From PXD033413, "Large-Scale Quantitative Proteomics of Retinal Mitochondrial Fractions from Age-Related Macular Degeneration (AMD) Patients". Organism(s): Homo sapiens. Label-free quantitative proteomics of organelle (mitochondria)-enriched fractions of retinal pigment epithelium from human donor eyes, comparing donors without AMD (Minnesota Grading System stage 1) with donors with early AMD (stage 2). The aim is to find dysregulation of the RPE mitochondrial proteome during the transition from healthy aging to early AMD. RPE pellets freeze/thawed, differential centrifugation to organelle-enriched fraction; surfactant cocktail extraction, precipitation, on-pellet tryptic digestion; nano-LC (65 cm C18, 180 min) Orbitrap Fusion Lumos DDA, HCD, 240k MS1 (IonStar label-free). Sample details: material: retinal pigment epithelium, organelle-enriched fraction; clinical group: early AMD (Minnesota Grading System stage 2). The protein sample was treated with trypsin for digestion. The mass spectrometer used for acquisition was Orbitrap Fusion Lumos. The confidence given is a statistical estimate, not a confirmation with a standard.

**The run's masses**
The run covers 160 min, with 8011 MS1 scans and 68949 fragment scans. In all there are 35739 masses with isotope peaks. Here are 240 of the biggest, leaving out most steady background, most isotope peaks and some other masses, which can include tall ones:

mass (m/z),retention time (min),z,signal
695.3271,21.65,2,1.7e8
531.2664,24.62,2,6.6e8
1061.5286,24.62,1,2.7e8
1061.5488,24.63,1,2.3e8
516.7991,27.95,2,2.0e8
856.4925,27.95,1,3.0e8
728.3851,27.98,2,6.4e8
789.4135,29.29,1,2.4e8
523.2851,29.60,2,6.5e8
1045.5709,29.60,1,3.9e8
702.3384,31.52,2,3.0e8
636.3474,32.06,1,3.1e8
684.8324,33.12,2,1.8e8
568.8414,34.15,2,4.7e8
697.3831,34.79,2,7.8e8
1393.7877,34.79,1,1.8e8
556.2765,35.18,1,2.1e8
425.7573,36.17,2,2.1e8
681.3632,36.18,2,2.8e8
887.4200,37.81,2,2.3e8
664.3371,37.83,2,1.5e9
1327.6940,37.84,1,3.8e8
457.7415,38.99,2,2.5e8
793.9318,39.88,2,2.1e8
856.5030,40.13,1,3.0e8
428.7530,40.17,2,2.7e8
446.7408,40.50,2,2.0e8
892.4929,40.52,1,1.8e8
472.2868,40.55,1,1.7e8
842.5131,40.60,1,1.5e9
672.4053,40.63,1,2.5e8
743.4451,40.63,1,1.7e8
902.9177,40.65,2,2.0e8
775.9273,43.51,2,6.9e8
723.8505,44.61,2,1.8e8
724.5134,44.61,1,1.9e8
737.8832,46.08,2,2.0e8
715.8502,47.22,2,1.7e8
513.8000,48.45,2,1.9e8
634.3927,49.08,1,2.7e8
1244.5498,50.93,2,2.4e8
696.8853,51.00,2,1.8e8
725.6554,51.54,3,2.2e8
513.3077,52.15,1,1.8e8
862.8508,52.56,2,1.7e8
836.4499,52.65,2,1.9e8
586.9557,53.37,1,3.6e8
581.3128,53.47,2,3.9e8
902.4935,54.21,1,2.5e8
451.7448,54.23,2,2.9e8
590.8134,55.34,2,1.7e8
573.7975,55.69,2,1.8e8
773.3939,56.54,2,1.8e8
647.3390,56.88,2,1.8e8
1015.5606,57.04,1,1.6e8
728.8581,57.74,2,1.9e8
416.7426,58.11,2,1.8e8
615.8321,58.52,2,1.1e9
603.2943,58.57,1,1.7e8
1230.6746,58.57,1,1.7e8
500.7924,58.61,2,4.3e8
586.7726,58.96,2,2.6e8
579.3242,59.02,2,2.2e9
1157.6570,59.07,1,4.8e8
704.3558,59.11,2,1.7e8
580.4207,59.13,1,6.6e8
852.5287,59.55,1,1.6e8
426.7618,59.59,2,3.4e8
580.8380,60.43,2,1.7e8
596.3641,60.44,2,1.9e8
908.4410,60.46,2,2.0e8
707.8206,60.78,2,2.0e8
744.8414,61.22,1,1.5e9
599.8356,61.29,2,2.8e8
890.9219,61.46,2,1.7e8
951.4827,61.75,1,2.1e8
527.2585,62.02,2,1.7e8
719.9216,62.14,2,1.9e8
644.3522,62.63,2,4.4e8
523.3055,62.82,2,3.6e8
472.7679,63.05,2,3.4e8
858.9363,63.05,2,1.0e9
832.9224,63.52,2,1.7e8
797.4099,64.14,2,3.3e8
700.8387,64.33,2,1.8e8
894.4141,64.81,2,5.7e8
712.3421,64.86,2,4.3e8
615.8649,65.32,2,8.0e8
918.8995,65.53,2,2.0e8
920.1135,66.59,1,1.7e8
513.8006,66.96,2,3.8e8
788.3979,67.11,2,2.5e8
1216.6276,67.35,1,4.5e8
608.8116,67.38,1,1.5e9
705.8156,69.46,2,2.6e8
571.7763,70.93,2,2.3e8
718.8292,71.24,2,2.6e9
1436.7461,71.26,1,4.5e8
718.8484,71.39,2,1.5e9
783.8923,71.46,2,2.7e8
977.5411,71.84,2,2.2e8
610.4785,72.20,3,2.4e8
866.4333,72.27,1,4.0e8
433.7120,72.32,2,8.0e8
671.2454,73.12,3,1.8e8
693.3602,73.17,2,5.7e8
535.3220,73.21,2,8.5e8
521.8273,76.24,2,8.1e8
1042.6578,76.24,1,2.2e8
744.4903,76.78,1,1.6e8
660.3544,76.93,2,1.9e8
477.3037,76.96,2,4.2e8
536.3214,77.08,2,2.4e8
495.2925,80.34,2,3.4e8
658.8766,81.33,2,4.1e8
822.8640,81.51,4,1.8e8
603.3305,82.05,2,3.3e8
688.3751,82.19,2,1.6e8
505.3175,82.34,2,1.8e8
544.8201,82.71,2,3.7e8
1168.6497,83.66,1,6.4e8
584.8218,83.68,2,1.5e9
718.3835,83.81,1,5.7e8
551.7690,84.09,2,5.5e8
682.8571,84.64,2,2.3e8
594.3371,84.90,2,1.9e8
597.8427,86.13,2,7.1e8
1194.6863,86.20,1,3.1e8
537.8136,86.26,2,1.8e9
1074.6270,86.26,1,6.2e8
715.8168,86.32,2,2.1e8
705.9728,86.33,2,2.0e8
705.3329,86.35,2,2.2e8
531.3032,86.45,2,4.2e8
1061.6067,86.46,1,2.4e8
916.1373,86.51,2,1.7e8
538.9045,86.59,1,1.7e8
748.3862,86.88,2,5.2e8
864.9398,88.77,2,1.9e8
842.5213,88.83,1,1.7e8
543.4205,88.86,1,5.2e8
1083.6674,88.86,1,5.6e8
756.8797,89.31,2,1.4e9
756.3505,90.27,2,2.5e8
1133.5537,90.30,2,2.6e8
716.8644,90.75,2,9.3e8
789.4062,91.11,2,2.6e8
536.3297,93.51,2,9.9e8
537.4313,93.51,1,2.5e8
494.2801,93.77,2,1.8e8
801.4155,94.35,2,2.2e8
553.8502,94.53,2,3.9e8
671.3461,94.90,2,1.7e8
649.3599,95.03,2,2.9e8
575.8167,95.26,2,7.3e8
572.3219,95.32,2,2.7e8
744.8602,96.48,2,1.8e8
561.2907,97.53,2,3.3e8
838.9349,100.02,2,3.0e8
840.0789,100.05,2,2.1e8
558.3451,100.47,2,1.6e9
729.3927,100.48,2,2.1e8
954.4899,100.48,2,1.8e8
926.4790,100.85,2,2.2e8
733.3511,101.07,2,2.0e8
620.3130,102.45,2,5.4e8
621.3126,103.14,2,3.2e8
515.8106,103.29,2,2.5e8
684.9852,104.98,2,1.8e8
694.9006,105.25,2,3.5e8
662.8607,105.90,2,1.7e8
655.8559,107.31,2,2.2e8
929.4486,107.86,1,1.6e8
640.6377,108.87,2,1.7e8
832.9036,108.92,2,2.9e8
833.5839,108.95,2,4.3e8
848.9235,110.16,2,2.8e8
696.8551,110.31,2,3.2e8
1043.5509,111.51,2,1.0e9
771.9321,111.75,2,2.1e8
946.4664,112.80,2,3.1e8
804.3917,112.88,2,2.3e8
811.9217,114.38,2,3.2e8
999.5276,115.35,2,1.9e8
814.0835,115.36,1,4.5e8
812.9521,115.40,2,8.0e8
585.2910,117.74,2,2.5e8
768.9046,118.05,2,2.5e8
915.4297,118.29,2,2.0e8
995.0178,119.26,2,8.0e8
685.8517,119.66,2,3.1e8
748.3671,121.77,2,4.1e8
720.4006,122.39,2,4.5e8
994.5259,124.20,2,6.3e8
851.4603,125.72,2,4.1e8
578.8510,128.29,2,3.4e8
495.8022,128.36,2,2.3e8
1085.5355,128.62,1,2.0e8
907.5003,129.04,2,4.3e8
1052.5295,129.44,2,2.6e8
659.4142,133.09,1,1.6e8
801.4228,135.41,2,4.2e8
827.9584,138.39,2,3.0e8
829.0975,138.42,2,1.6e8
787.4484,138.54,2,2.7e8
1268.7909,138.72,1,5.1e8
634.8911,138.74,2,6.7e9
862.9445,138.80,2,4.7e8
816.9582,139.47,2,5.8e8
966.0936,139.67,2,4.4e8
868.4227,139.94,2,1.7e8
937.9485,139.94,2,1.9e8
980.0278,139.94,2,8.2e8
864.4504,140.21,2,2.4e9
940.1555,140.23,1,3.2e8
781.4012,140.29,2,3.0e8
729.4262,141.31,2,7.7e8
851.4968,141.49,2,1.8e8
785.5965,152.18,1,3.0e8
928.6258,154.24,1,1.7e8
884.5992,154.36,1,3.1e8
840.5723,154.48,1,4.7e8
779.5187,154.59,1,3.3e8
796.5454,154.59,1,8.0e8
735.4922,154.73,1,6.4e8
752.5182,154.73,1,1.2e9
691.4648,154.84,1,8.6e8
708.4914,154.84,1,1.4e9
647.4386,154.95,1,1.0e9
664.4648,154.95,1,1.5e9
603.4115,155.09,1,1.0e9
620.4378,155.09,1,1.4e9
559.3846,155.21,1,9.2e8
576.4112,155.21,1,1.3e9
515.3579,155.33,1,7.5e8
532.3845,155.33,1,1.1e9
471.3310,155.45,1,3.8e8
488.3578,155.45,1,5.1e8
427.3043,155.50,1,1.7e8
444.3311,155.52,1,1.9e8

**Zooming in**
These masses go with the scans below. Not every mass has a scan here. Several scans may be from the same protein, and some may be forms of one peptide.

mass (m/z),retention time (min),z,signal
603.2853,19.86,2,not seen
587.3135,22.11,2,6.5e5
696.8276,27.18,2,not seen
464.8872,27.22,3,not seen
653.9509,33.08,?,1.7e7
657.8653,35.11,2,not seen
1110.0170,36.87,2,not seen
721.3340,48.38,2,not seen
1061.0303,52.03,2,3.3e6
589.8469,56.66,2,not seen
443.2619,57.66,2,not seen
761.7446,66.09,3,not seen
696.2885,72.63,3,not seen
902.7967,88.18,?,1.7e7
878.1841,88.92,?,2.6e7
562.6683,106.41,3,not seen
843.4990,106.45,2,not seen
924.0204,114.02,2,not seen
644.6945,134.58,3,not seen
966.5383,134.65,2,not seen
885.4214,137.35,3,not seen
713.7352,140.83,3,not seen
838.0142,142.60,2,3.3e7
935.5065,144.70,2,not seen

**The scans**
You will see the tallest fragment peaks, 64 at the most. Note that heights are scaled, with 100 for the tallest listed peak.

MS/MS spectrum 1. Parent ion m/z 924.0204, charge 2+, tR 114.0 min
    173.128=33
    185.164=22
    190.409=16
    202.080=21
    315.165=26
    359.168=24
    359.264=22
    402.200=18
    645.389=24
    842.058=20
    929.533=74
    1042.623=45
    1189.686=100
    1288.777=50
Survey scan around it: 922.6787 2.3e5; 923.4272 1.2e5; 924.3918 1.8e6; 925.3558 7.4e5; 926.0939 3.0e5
Peptide candidates:
#1 SIN(+0.98)SRVFIGNLNTAIVK (80%)
#2 SINSRVFIGNLNTALVK via the M+1 peak (5%)
Protein: RNA-binding protein Raly (RALY, Q9UKM9) (or a close relative)
Identified fragments for the leading candidate: 173.128 is a2 | 359.168 is int(N(+0.98)SR) | 359.264 is y3 | 645.389 is y6 | 929.533 is y9 | 1042.623 is y10 | 1189.686 is y11

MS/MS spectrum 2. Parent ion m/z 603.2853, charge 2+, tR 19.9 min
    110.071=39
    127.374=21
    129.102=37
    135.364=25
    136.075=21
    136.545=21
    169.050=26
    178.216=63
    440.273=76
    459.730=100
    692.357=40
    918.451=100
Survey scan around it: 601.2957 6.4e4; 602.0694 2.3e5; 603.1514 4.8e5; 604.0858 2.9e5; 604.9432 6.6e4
Peptide candidates:
#1 ASEPEHDHRK (85%)
Protein: Cytochrome c1, heme protein, mitochondrial (CYC1, P08574)
Identified fragments: 110.071 is imm. H | 129.102 is y1-H2O | 440.273 is y3 | 459.730 is y7++ | 692.357 is y5 | 918.451 is y7

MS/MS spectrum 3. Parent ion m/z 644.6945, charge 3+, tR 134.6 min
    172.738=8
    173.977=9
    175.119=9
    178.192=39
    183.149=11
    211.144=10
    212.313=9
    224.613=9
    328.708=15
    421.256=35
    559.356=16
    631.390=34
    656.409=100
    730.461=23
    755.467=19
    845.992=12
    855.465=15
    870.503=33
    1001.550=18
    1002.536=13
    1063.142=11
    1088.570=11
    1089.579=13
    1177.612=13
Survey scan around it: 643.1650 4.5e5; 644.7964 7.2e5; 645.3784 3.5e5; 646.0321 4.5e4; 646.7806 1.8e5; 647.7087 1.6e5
Peptide candidates:
#1 HGLIPLVNSMDVPGILTR (99%)
Protein: Glutamyl-tRNA(Gln) amidotransferase subunit A, mitochondrial (QRSL1, Q9H0R6)
Identified fragments: 175.119 is y1 | 183.149 is int(IP-CO) | 211.144 is int(IP) | 328.708 is y6++ | 421.256 is b4 | 559.356 is y5 | 631.390 is b6 | 656.409 is y6 | 730.461 is b7 | 870.503 is y8 | 1001.550 is y9 | 1088.570 is y10 | 1089.579 is y10 M+1 | 1177.612 is b11

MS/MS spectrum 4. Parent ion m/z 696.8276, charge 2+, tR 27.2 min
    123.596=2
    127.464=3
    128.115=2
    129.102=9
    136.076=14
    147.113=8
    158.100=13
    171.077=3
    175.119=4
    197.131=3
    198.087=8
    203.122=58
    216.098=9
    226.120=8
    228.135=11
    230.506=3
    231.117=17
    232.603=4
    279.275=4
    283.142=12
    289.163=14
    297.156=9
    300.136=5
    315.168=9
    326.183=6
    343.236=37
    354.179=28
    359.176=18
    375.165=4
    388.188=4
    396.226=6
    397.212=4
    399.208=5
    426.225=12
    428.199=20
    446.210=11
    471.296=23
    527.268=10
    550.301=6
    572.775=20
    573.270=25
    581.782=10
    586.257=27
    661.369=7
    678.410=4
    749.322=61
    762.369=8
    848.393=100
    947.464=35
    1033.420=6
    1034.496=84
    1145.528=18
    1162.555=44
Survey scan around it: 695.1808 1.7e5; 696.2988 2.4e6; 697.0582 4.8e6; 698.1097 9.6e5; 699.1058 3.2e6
Peptide candidates:
#1 MVQSVVYC(+57.02)HGGR (99%)
Protein: a variant or close relative of Long-chain-fatty-acid--CoA ligase 6 (ACSL6, Q9UKU0)
Identified fragments: 136.076 is imm. Y | 175.119 is y1 | 203.122 is a2 | 228.135 is int(VQ) | 231.117 is b2 | 289.163 is y3 | 315.168 is int(VQS) | 359.176 is b3 | 375.165 is y6++ | 426.225 is y4 | 428.199 is b4-H2O | 446.210 is b4 | 527.268 is b5-H2O | 572.775 is y10-H2O++ | 573.270 is y10-NH3++ | 581.782 is y10++ | 586.257 is y5 | 749.322 is y6 | 848.393 is y7 | 947.464 is y8 | 1034.496 is y9 | 1145.528 is y10-NH3 | 1162.555 is y10

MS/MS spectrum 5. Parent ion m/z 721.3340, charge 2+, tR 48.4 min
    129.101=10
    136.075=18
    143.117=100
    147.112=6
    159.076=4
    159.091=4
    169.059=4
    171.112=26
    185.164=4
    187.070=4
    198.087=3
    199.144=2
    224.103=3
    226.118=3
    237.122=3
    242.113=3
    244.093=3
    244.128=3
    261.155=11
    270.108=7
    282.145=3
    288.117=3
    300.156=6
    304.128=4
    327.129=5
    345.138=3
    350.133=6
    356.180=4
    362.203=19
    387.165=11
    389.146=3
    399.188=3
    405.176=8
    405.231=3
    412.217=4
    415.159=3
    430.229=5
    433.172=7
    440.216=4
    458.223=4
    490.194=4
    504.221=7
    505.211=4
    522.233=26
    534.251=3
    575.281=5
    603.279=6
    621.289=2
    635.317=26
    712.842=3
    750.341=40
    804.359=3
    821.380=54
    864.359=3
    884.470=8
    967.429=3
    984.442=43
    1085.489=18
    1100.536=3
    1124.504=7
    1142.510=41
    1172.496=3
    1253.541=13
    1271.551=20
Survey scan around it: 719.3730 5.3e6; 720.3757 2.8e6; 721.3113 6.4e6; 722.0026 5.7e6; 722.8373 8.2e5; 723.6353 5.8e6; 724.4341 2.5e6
Peptide candidates:
#1 GIEGTYADLC(+57.02)TNK (99%)
Protein: Long-chain-fatty-acid--CoA ligase 6 (ACSL6, Q9UKU0)
Identified fragments: 129.101 is y1-H2O | 136.075 is imm. Y | 143.117 is a2 | 147.112 is y1 | 159.076 is int(GT) | 169.059 is int(EG-H2O) | 171.112 is b2 | 187.070 is int(EG) | 244.128 is y2-NH3 | 261.155 is y2 | 270.108 is int(EGT-H2O) | 282.145 is b3-H2O | 288.117 is int(EGT) | 300.156 is b3 | 350.133 is int(YAD) | 362.203 is y3 | 389.146 is int(DLC(+57.02)) | 430.229 is a5 | 440.216 is b5-H2O | 458.223 is b5 | 490.194 is int(DLC(+57.02)T) | 504.221 is y4-H2O | 505.211 is y4-NH3 | 522.233 is y4 | 603.279 is b6-H2O | 621.289 is b6 | 635.317 is y5 | 750.341 is y6 | 804.359 is y7-NH3 | 821.380 is y7 | 984.442 is y8 | 1085.489 is y9 | 1124.504 is y10-H2O | 1142.510 is y10 | 1253.541 is y11-H2O | 1271.551 is y11

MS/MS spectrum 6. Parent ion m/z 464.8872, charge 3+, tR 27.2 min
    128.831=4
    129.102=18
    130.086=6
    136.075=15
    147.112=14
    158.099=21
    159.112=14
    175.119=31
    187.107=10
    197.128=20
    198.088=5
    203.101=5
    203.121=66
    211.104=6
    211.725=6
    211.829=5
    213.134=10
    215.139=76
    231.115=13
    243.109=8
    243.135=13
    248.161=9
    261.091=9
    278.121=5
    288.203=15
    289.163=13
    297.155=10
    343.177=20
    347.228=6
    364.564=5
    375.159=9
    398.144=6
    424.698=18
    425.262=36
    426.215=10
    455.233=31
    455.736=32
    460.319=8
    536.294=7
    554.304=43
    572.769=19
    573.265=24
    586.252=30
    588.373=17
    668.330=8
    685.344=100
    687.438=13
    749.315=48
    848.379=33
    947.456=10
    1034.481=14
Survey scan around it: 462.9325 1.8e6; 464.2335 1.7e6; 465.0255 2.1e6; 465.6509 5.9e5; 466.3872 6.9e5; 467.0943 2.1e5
Same neutral mass as scan 4, at another charge and at about the same time. Recurring here: that scan's y3, y4, y5, y6, y6++, y7, y8 and y9.
Peptide candidates:
#1 MVQSVVYC(+57.02)HGGR (99%)
Protein: a variant or close relative of Long-chain-fatty-acid--CoA ligase 6 (ACSL6, Q9UKU0)
Identified fragments: 136.075 is imm. Y | 175.119 is y1 | 203.121 is a2 | 231.115 is b2 | 289.163 is y3 | 375.159 is y6++ | 424.698 is y7++ | 426.215 is y4 | 572.769 is y10-H2O++ | 573.265 is y10-NH3++ | 586.252 is y5 | 749.315 is y6 | 848.379 is y7 | 947.456 is y8 | 1034.481 is y9

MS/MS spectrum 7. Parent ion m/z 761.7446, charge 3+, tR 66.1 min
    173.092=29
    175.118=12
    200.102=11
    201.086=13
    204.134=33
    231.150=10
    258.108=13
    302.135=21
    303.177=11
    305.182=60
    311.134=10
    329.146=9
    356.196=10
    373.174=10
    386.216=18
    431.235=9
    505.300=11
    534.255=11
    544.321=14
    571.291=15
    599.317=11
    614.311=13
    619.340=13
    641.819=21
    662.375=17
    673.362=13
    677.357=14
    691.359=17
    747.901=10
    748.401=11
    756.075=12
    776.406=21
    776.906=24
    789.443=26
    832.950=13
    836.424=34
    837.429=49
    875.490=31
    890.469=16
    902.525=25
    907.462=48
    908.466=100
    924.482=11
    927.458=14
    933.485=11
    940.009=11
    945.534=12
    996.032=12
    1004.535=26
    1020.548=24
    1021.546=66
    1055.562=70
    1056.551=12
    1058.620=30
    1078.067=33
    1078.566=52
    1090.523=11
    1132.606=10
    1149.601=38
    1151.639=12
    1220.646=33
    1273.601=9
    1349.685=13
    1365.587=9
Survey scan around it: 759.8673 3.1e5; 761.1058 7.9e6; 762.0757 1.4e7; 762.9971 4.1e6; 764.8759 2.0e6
Peptide candidates:
#1 KFEEPRPGFHGVLGINSITGK (99%)
Protein: Anoctamin-10 (ANO10, Q9NW15)
Identified fragments: 204.134 is y2 | 305.182 is y3 | 505.300 is y5 | 534.255 is b4 | 619.340 is y6 | 641.819 is b11++ | 691.359 is b12++ | 747.901 is b13++ | 748.401 is b13++ M+1 | 756.075 is precursor-NH3+++ | 776.406 is b14++ | 776.906 is b14++ M+1 | 789.443 is y8 | 832.950 is b15++ | 875.490 is y17++ | 902.525 is y9 | 924.482 is b17-H2O++ | 933.485 is b17++ | 940.009 is y18++ | 1004.535 is y19++ | 1058.620 is y11 | 1078.067 is y20++ | 1078.566 is y20++ M+1
Likely interfering peptide: TAEAQLAYELQGAR, 2+, precursor 760.89. Ions: 173.092 is b2 | 175.118 is y1 | 302.135 is b3 | 303.177 is y3 | 373.174 is b4 | 431.235 is y4 | 544.321 is y5 | 614.311 is b6 | 673.362 is y6 | 836.424 is y7 | 907.462 is y8 | 1020.548 is y9

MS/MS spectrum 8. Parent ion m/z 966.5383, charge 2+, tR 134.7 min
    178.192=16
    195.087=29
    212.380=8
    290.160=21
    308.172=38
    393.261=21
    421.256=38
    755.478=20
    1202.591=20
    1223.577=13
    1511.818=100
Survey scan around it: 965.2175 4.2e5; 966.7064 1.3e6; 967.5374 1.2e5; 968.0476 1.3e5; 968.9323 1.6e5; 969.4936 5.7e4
Peptide candidates:
#1 HGLIPLVNSMDVPGILTR (60%)
Protein: Glutamyl-tRNA(Gln) amidotransferase subunit A, mitochondrial (QRSL1, Q9H0R6), if the peptide is right
Identified fragments: 195.087 is b2 | 290.160 is b3-H2O | 308.172 is b3 | 393.261 is a4 | 421.256 is b4 | 755.478 is y7 | 1511.818 is y14

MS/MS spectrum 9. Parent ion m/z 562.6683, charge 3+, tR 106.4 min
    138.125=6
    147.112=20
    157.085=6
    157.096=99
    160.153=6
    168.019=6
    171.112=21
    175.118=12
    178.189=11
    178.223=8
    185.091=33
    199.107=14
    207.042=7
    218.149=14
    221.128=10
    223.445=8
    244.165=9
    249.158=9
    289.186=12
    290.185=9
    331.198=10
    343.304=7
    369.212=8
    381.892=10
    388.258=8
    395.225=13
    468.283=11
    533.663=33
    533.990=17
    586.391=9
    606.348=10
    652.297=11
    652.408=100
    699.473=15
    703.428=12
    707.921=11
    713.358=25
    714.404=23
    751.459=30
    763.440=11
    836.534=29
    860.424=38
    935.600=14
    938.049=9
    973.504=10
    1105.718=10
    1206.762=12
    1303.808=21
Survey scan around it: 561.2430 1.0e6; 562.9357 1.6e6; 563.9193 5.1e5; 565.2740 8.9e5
Peptide candidates:
#1 SPPTPTGLVHLVVVAAK (99%)
Protein: Uncharacterized protein KIAA2013 (KIAA2013, Q8IYS2)
Identified fragments: 147.112 is y1 | 157.096 is a2 | 171.112 is int(GL) | 185.091 is b2 | 199.107 is int(PT) | 218.149 is y2 | 244.165 is y5++ | 289.186 is y3 | 369.212 is int(PTGL) | 388.258 is y4 | 468.283 is int(PTGLV) | 586.391 is y6 | 652.408 is y13++ | 699.473 is y7 | 751.459 is y15++ | 836.534 is y8 | 935.600 is y9 | 1105.718 is y11 | 1206.762 is y12 | 1303.808 is y13

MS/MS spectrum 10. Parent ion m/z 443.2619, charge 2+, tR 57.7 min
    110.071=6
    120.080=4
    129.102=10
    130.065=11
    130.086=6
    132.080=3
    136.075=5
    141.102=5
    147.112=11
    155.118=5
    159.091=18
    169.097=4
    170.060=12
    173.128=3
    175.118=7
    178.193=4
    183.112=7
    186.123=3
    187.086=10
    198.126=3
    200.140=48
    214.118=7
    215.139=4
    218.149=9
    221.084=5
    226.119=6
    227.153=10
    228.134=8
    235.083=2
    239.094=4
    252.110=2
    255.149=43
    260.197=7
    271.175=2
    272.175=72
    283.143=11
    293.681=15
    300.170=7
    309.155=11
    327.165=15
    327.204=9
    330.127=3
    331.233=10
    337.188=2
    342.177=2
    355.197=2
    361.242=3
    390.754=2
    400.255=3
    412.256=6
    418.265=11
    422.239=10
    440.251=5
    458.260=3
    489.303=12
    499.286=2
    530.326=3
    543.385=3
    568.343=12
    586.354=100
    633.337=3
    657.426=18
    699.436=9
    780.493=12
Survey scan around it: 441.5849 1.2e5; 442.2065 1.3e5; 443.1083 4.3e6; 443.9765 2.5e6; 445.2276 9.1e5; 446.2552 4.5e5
Peptide candidates:
#1 WLPAGTLK (99%)
Protein: Long-chain-fatty-acid--CoA ligase 6 (ACSL6, Q9UKU0)
Identified fragments: 129.102 is y1-H2O | 130.086 is y1-NH3 | 141.102 is int(PA-CO) | 147.112 is y1 | 159.091 is imm. W | 169.097 is int(PA) | 215.139 is int(TL) | 226.119 is int(PAG) | 260.197 is y2 | 272.175 is a2 | 293.681 is y6++ | 300.170 is b2 | 327.165 is int(PAGT) | 361.242 is y3 | 400.255 is y4-H2O | 418.265 is y4 | 440.251 is int(PAGTL) | 489.303 is y5 | 568.343 is y6-H2O | 586.354 is y6 | 699.436 is y7
Likely interfering peptide: NLNVILAK, 2+, precursor 442.78. Ions: 218.149 is y2 | 228.134 is b2 | 331.233 is y3 | 342.177 is b3 | 543.385 is y5 | 657.426 is y6

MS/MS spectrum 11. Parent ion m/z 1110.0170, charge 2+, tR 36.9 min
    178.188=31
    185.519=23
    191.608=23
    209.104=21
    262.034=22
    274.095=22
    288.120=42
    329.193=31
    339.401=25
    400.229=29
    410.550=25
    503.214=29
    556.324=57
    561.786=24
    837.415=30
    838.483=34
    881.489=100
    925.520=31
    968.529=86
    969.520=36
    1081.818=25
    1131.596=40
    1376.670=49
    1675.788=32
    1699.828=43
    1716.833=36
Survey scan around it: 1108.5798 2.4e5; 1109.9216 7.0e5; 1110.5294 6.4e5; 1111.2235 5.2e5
Peptide candidates:
#1 SEAAGSPDQGSTYSPAR(+0.98)GVAGPR (40%)
Protein: Chloride channel CLIC-like protein 1 (CLCC1, Q96S66), if the peptide is right
Identified fragments: 288.120 is b3 | 329.193 is y3 | 400.229 is y4 | 503.214 is b6 | 556.324 is y6 | 881.489 is y9 | 968.529 is y10 | 1131.596 is y11 | 1376.670 is y14 | 1699.828 is y17-NH3 | 1716.833 is y17

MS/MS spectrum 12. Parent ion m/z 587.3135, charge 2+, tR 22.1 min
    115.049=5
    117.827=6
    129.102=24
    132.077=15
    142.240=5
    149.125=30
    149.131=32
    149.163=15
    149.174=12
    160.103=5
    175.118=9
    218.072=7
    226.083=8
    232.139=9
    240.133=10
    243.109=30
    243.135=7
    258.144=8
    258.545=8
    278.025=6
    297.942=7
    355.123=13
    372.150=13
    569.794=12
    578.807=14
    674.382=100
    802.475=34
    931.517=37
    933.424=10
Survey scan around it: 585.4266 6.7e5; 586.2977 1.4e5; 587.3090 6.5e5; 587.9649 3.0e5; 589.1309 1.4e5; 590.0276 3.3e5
Peptide candidates:
#1 NQEKPSTLTR (90%)
Protein: Ceramide synthase 6 (CERS6, Q6ZMG9)
Identified fragments: 175.118 is y1 | 226.083 is b2-NH3 | 240.133 is int(EK-H2O) | 243.109 is b2 | 258.144 is int(EK) | 355.123 is b3-NH3 | 372.150 is b3 | 674.382 is y6 | 802.475 is y7 | 931.517 is y8

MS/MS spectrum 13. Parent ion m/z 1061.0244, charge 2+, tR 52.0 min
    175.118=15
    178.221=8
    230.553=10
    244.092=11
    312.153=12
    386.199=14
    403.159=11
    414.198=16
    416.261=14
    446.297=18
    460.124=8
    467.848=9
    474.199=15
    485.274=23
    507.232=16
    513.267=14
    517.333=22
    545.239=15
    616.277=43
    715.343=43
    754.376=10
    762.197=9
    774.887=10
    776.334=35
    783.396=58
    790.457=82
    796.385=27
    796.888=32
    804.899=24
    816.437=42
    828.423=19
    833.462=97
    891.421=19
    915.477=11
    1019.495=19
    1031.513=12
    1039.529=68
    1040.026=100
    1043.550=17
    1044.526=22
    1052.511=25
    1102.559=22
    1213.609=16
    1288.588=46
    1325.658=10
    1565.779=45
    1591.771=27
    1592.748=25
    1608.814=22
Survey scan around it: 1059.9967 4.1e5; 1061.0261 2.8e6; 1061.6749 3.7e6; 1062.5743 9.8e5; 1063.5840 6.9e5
Peptide candidates: no reliable match

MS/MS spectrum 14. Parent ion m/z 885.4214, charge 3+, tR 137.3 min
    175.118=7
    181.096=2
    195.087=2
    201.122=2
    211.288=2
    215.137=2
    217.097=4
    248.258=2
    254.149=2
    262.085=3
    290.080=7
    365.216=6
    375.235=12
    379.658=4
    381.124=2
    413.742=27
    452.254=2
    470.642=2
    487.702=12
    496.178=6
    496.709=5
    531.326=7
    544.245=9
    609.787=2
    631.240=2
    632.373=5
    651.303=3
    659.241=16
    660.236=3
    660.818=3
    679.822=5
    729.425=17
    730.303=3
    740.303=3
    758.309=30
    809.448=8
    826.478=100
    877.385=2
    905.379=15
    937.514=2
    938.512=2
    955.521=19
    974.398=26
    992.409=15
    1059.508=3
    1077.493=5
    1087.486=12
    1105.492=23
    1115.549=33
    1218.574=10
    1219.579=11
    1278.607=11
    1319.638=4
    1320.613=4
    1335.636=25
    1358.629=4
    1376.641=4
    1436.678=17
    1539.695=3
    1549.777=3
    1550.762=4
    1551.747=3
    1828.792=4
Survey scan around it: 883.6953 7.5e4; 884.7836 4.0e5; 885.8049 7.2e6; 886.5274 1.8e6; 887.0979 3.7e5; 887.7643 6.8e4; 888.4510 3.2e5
Peptide candidates:
#1 HGGEDYVFSLLTGYC(+57.02)EPPTGVSLR (99%)
Protein: Cytochrome c1, heme protein, mitochondrial (CYC1, P08574)
Identified fragments: 175.118 is y1 | 195.087 is b2 | 201.122 is int(SL) | 215.137 is int(LT) | 262.085 is int(C(+57.02)E-CO) | 290.080 is int(C(+57.02)E) | 365.216 is y7++ | 375.235 is y3 | 379.658 is b7++ | 381.124 is int(GYC(+57.02)) | 413.742 is y8++ | 487.702 is b9-H2O++ | 496.178 is b5 | 496.709 is b9++ | 531.326 is y5 | 544.245 is b10-H2O++ | 609.787 is b11++ | 632.373 is y6 | 659.241 is b6 | 679.822 is b13-H2O++ | 729.425 is y7 | 740.303 is b7-H2O | 758.309 is b7 | 809.448 is y8-NH3 | 826.478 is y8 | 877.385 is a8 | 905.379 is b8 | 937.514 is y9-H2O | 938.512 is y9-H2O M+1 | 955.521 is y9 | 974.398 is b9-H2O | 992.409 is b9 | 1077.493 is a10 | 1087.486 is b10-H2O | 1105.492 is b10 | 1115.549 is y10 | 1218.574 is b11 | 1219.579 is b11 M+1 | 1278.607 is y11 | 1335.636 is y12 | 1358.629 is b13-H2O | 1376.641 is b13 | 1436.678 is y13 | 1539.695 is b14 | 1549.777 is y14 | 1828.792 is b16

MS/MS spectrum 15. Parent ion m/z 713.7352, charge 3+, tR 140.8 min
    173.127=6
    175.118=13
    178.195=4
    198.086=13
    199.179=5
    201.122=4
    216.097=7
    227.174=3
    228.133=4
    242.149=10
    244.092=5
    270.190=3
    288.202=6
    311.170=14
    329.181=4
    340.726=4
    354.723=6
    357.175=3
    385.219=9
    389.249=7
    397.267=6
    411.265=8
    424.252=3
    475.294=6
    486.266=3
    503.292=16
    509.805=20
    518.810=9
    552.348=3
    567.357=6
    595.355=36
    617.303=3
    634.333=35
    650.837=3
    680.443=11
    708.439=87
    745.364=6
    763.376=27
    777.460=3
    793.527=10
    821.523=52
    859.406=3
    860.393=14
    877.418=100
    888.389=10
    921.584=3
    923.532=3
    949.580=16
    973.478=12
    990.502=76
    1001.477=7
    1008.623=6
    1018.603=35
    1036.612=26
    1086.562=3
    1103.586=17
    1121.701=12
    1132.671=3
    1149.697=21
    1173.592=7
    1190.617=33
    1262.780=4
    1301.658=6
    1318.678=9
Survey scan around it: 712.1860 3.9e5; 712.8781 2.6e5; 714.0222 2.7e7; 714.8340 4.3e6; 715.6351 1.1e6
Peptide candidates:
#1 IRDPILLQSLLNEMNTLR (99%)
Protein: Bestrophin-1 (BEST1, O76090)
Identified fragments: 173.127 is int(SL-CO) | 175.118 is y1 | 198.086 is int(QS-H2O) | 199.179 is int(IL-CO) | 201.122 is int(SL) | 216.097 is int(QS) | 227.174 is int(IL) | 228.133 is int(LN) | 242.149 is int(LQ) | 244.092 is int(NE) | 270.190 is b2 | 288.202 is y2 | 311.170 is int(LQS-H2O) | 329.181 is int(LQS) | 354.723 is b6++ | 357.175 is int(LNE) | 385.219 is b3 | 389.249 is y3 | 411.265 is b7++ | 475.294 is b8++ | 486.266 is y4-NH3 | 503.292 is y4 | 509.805 is b9-H2O++ | 518.810 is b9++ | 567.357 is a5 | 595.355 is b5 | 617.303 is y5-NH3 | 634.333 is y5 | 650.837 is y11-H2O++ | 680.443 is a6 | 708.439 is b6 | 745.364 is y6-H2O | 763.376 is y6 | 793.527 is a7 | 821.523 is b7 | 859.406 is y7-H2O | 860.393 is y7-NH3 | 877.418 is y7 | 921.584 is a8 | 949.580 is b8 | 973.478 is y8-NH3 | 990.502 is y8 | 1008.623 is a9 | 1018.603 is b9-H2O | 1036.612 is b9 | 1086.562 is y9-NH3 | 1103.586 is y9 | 1121.701 is a10 | 1132.671 is b10-NH3 | 1149.697 is b10 | 1173.592 is y10-NH3 | 1190.617 is y10 | 1262.780 is b11 | 1301.658 is y11-NH3 | 1318.678 is y11

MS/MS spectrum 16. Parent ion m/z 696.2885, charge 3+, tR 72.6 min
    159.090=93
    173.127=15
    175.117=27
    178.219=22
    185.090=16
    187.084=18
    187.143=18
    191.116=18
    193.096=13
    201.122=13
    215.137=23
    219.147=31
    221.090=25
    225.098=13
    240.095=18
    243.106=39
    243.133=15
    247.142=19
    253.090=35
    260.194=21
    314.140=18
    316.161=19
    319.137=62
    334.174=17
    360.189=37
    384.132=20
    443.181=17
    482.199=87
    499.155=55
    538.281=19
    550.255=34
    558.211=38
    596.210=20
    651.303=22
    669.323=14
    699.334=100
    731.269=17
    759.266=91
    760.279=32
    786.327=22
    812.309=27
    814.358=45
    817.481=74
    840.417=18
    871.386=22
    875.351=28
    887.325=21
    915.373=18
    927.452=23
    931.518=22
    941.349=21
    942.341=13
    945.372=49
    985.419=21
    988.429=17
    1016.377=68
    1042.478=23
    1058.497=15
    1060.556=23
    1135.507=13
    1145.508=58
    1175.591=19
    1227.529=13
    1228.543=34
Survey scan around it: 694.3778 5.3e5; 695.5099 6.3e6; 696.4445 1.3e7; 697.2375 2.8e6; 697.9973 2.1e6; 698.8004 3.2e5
Peptide candidates:
#1 DHMDPYWALENR(+0.98)DEAHS (99%)
Protein: Bestrophin-1 (BEST1, O76090)
Identified fragments: 159.090 is imm. W | 225.098 is a2 | 243.106 is y2 | 253.090 is b2 | 314.140 is y3 | 384.132 is b3 | 443.181 is y4 | 499.155 is b4 | 558.211 is y5 | 596.210 is b5 | 731.269 is a6 | 759.266 is b6 | 786.327 is y13-NH3++ | 812.309 is y7-NH3 | 941.349 is y8-NH3 | 945.372 is b7 | 1016.377 is b8

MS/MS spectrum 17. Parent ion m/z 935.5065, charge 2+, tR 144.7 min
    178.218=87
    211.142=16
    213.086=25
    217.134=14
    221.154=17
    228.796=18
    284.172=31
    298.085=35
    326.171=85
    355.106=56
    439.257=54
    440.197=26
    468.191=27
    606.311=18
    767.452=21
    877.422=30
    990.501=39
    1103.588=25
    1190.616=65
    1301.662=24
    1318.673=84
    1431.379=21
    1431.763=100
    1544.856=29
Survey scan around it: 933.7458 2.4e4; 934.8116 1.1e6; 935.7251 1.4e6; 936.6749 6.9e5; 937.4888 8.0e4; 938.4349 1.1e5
Relative to scan 15, the neutral mass is about 269.19 Da lighter. Recurring here: scan 15's y7, y8, y9, y10 and y11. Moved by the same mass: that scan's b5 to 326.171 (b3 here), b6 to 439.257 (b4 here).
Peptide candidates:
#1 DPILLQSLLNEMNTLR (99%)
Protein: Bestrophin-1 (BEST1, O76090)
Identified fragments: 211.142 is int(PI) | 213.086 is b2 | 326.171 is b3 | 439.257 is b4 | 877.422 is y7 | 990.501 is y8 | 1103.588 is y9 | 1190.616 is y10 | 1301.662 is y11-NH3 | 1318.673 is y11 | 1431.763 is y12 | 1544.856 is y13

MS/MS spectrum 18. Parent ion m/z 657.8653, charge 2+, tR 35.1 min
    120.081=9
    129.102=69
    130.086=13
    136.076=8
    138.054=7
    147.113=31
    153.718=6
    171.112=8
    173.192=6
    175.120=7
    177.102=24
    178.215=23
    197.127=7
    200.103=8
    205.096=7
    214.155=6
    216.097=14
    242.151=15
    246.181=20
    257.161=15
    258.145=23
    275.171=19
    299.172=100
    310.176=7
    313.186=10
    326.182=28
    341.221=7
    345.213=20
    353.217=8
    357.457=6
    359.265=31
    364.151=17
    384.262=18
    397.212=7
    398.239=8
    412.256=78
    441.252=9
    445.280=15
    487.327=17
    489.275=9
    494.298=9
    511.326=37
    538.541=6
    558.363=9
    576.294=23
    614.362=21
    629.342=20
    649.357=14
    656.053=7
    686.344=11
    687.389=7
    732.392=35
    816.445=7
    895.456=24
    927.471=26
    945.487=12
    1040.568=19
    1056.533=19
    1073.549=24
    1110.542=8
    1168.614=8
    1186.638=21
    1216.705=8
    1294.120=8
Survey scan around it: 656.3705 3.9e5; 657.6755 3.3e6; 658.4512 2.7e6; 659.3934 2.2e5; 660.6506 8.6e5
Peptide candidates:
#1 KLQEELEGIQK (99%)
Protein: Scavenger receptor class A member 3 (SCARA3, Q6AZY7)
Identified fragments: 129.102 is y1-H2O | 130.086 is y1-NH3 | 147.113 is y1 | 257.161 is y2-H2O | 258.145 is y2-NH3 | 275.171 is y2 | 299.172 is int(GIQ) | 353.217 is b3-NH3 | 445.280 is y4 | 576.294 is b10-NH3++ | 649.357 is precursor-NH3++ | 816.445 is y7 | 927.471 is b8 | 945.487 is y8 | 1040.568 is b9 | 1056.533 is y9-NH3 | 1073.549 is y9 | 1168.614 is b10 | 1186.638 is y10

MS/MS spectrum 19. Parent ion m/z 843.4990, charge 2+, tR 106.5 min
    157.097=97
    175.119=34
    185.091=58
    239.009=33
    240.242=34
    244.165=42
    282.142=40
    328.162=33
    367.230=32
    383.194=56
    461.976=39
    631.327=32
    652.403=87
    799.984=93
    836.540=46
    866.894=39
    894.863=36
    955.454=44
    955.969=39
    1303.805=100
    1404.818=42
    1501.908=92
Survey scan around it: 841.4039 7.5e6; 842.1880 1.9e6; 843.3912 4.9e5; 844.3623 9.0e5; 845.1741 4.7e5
Same neutral mass as scan 9, in a different charge state and at about the same time. Recurring here: that scan's b2, y8, y13 and y13++.
Peptide candidates:
#1 SPPTPTGLVHLVVVAAK (90%)
Protein: Uncharacterized protein KIAA2013 (KIAA2013, Q8IYS2)
Identified fragments: 157.097 is a2 | 185.091 is b2 | 282.142 is b3 | 383.194 is b4 | 652.403 is y13++ | 799.984 is y16++ | 836.540 is y8 | 1303.805 is y13 | 1501.908 is y15

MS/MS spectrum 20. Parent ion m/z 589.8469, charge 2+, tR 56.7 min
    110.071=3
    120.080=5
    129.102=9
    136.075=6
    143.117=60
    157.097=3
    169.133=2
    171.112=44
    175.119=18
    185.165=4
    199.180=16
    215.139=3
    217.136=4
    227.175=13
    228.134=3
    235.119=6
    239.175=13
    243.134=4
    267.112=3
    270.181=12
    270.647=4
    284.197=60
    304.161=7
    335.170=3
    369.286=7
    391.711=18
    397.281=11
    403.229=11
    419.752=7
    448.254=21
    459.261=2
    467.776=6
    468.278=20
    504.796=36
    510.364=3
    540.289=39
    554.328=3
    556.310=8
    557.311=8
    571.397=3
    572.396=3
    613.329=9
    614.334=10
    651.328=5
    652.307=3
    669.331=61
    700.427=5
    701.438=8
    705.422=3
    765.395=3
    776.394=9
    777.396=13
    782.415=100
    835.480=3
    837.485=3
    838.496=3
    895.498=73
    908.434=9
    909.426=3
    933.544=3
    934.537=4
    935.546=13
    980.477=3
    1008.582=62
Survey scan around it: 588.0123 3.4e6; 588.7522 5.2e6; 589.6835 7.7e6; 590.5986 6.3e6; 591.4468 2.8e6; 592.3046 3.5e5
Peptide candidates:
#1 AVLLLEHVER (99%)
Protein: Long-chain-fatty-acid--CoA ligase 6 (ACSL6, Q9UKU0)
Identified fragments: 110.071 is imm. H | 143.117 is a2 | 171.112 is b2 | 175.119 is y1 | 199.180 is int(LL-CO) | 215.139 is int(LE-CO) | 227.175 is int(LL) | 243.134 is int(LE) | 284.197 is b3 | 304.161 is y2 | 335.170 is y5++ | 369.286 is a4 | 391.711 is y6++ | 397.281 is b4 | 403.229 is y3 | 448.254 is y7++ | 504.796 is y8++ | 510.364 is b5 | 540.289 is y4 | 554.328 is y9++ | 652.307 is y5-NH3 | 669.331 is y5 | 765.395 is y6-NH3 | 782.415 is y6 | 895.498 is y7 | 1008.582 is y8

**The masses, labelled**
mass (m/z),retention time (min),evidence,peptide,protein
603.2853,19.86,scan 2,ASEPEHDHRK,CYC1
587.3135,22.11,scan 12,NQEKPSTLTR,CERS6
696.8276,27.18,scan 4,MVQSVVYC(+57.02)HGGR,a variant or close relative of ACSL6
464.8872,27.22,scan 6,MVQSVVYC(+57.02)HGGR,a variant or close relative of ACSL6
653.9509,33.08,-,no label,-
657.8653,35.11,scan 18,KLQEELEGIQK,SCARA3
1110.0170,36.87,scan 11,SEAAGSPDQGSTYSPAR(+0.98)GVAGPR (only a guess),"CLCC1, if the peptide is right"
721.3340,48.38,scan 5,GIEGTYADLC(+57.02)TNK,ACSL6
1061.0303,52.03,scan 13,no label,-
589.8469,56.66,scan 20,AVLLLEHVER,ACSL6
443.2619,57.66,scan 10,WLPAGTLK,ACSL6
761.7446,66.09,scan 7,KFEEPRPGFHGVLGINSITGK,ANO10
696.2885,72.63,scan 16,DHMDPYWALENR(+0.98)DEAHS,BEST1
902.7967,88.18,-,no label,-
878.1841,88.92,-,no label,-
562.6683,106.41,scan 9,SPPTPTGLVHLVVVAAK,KIAA2013
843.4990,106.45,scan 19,SPPTPTGLVHLVVVAAK,KIAA2013
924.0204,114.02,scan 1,SIN(+0.98)SRVFIGNLNTAIVK (I or L uncertain),RALY (or a close relative)
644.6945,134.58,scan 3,HGLIPLVNSMDVPGILTR,QRSL1
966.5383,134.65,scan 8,HGLIPLVNSMDVPGILTR (uncertain),"QRSL1, if the peptide is right"
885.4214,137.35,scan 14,HGGEDYVFSLLTGYC(+57.02)EPPTGVSLR,CYC1
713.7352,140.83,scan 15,IRDPILLQSLLNEMNTLR,BEST1
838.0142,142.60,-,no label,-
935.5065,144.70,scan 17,DPILLQSLLNEMNTLR,BEST1

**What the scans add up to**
- Scans 2 and 14: 2 peptides of Cytochrome c1, heme protein, mitochondrial (CYC1, P08574). These scans cover residues 205-228 and 277-286 of its 325 residues.
- Scans 4, 5, 6, 10 and 20: 4 peptides of Long-chain-fatty-acid--CoA ligase 6 (ACSL6, Q9UKU0) or of its close relatives.
- Scans 15, 16 and 17: 3 peptides of Bestrophin-1 (BEST1, O76090). These scans cover residues 201-218 and 569-585 of its 585 residues.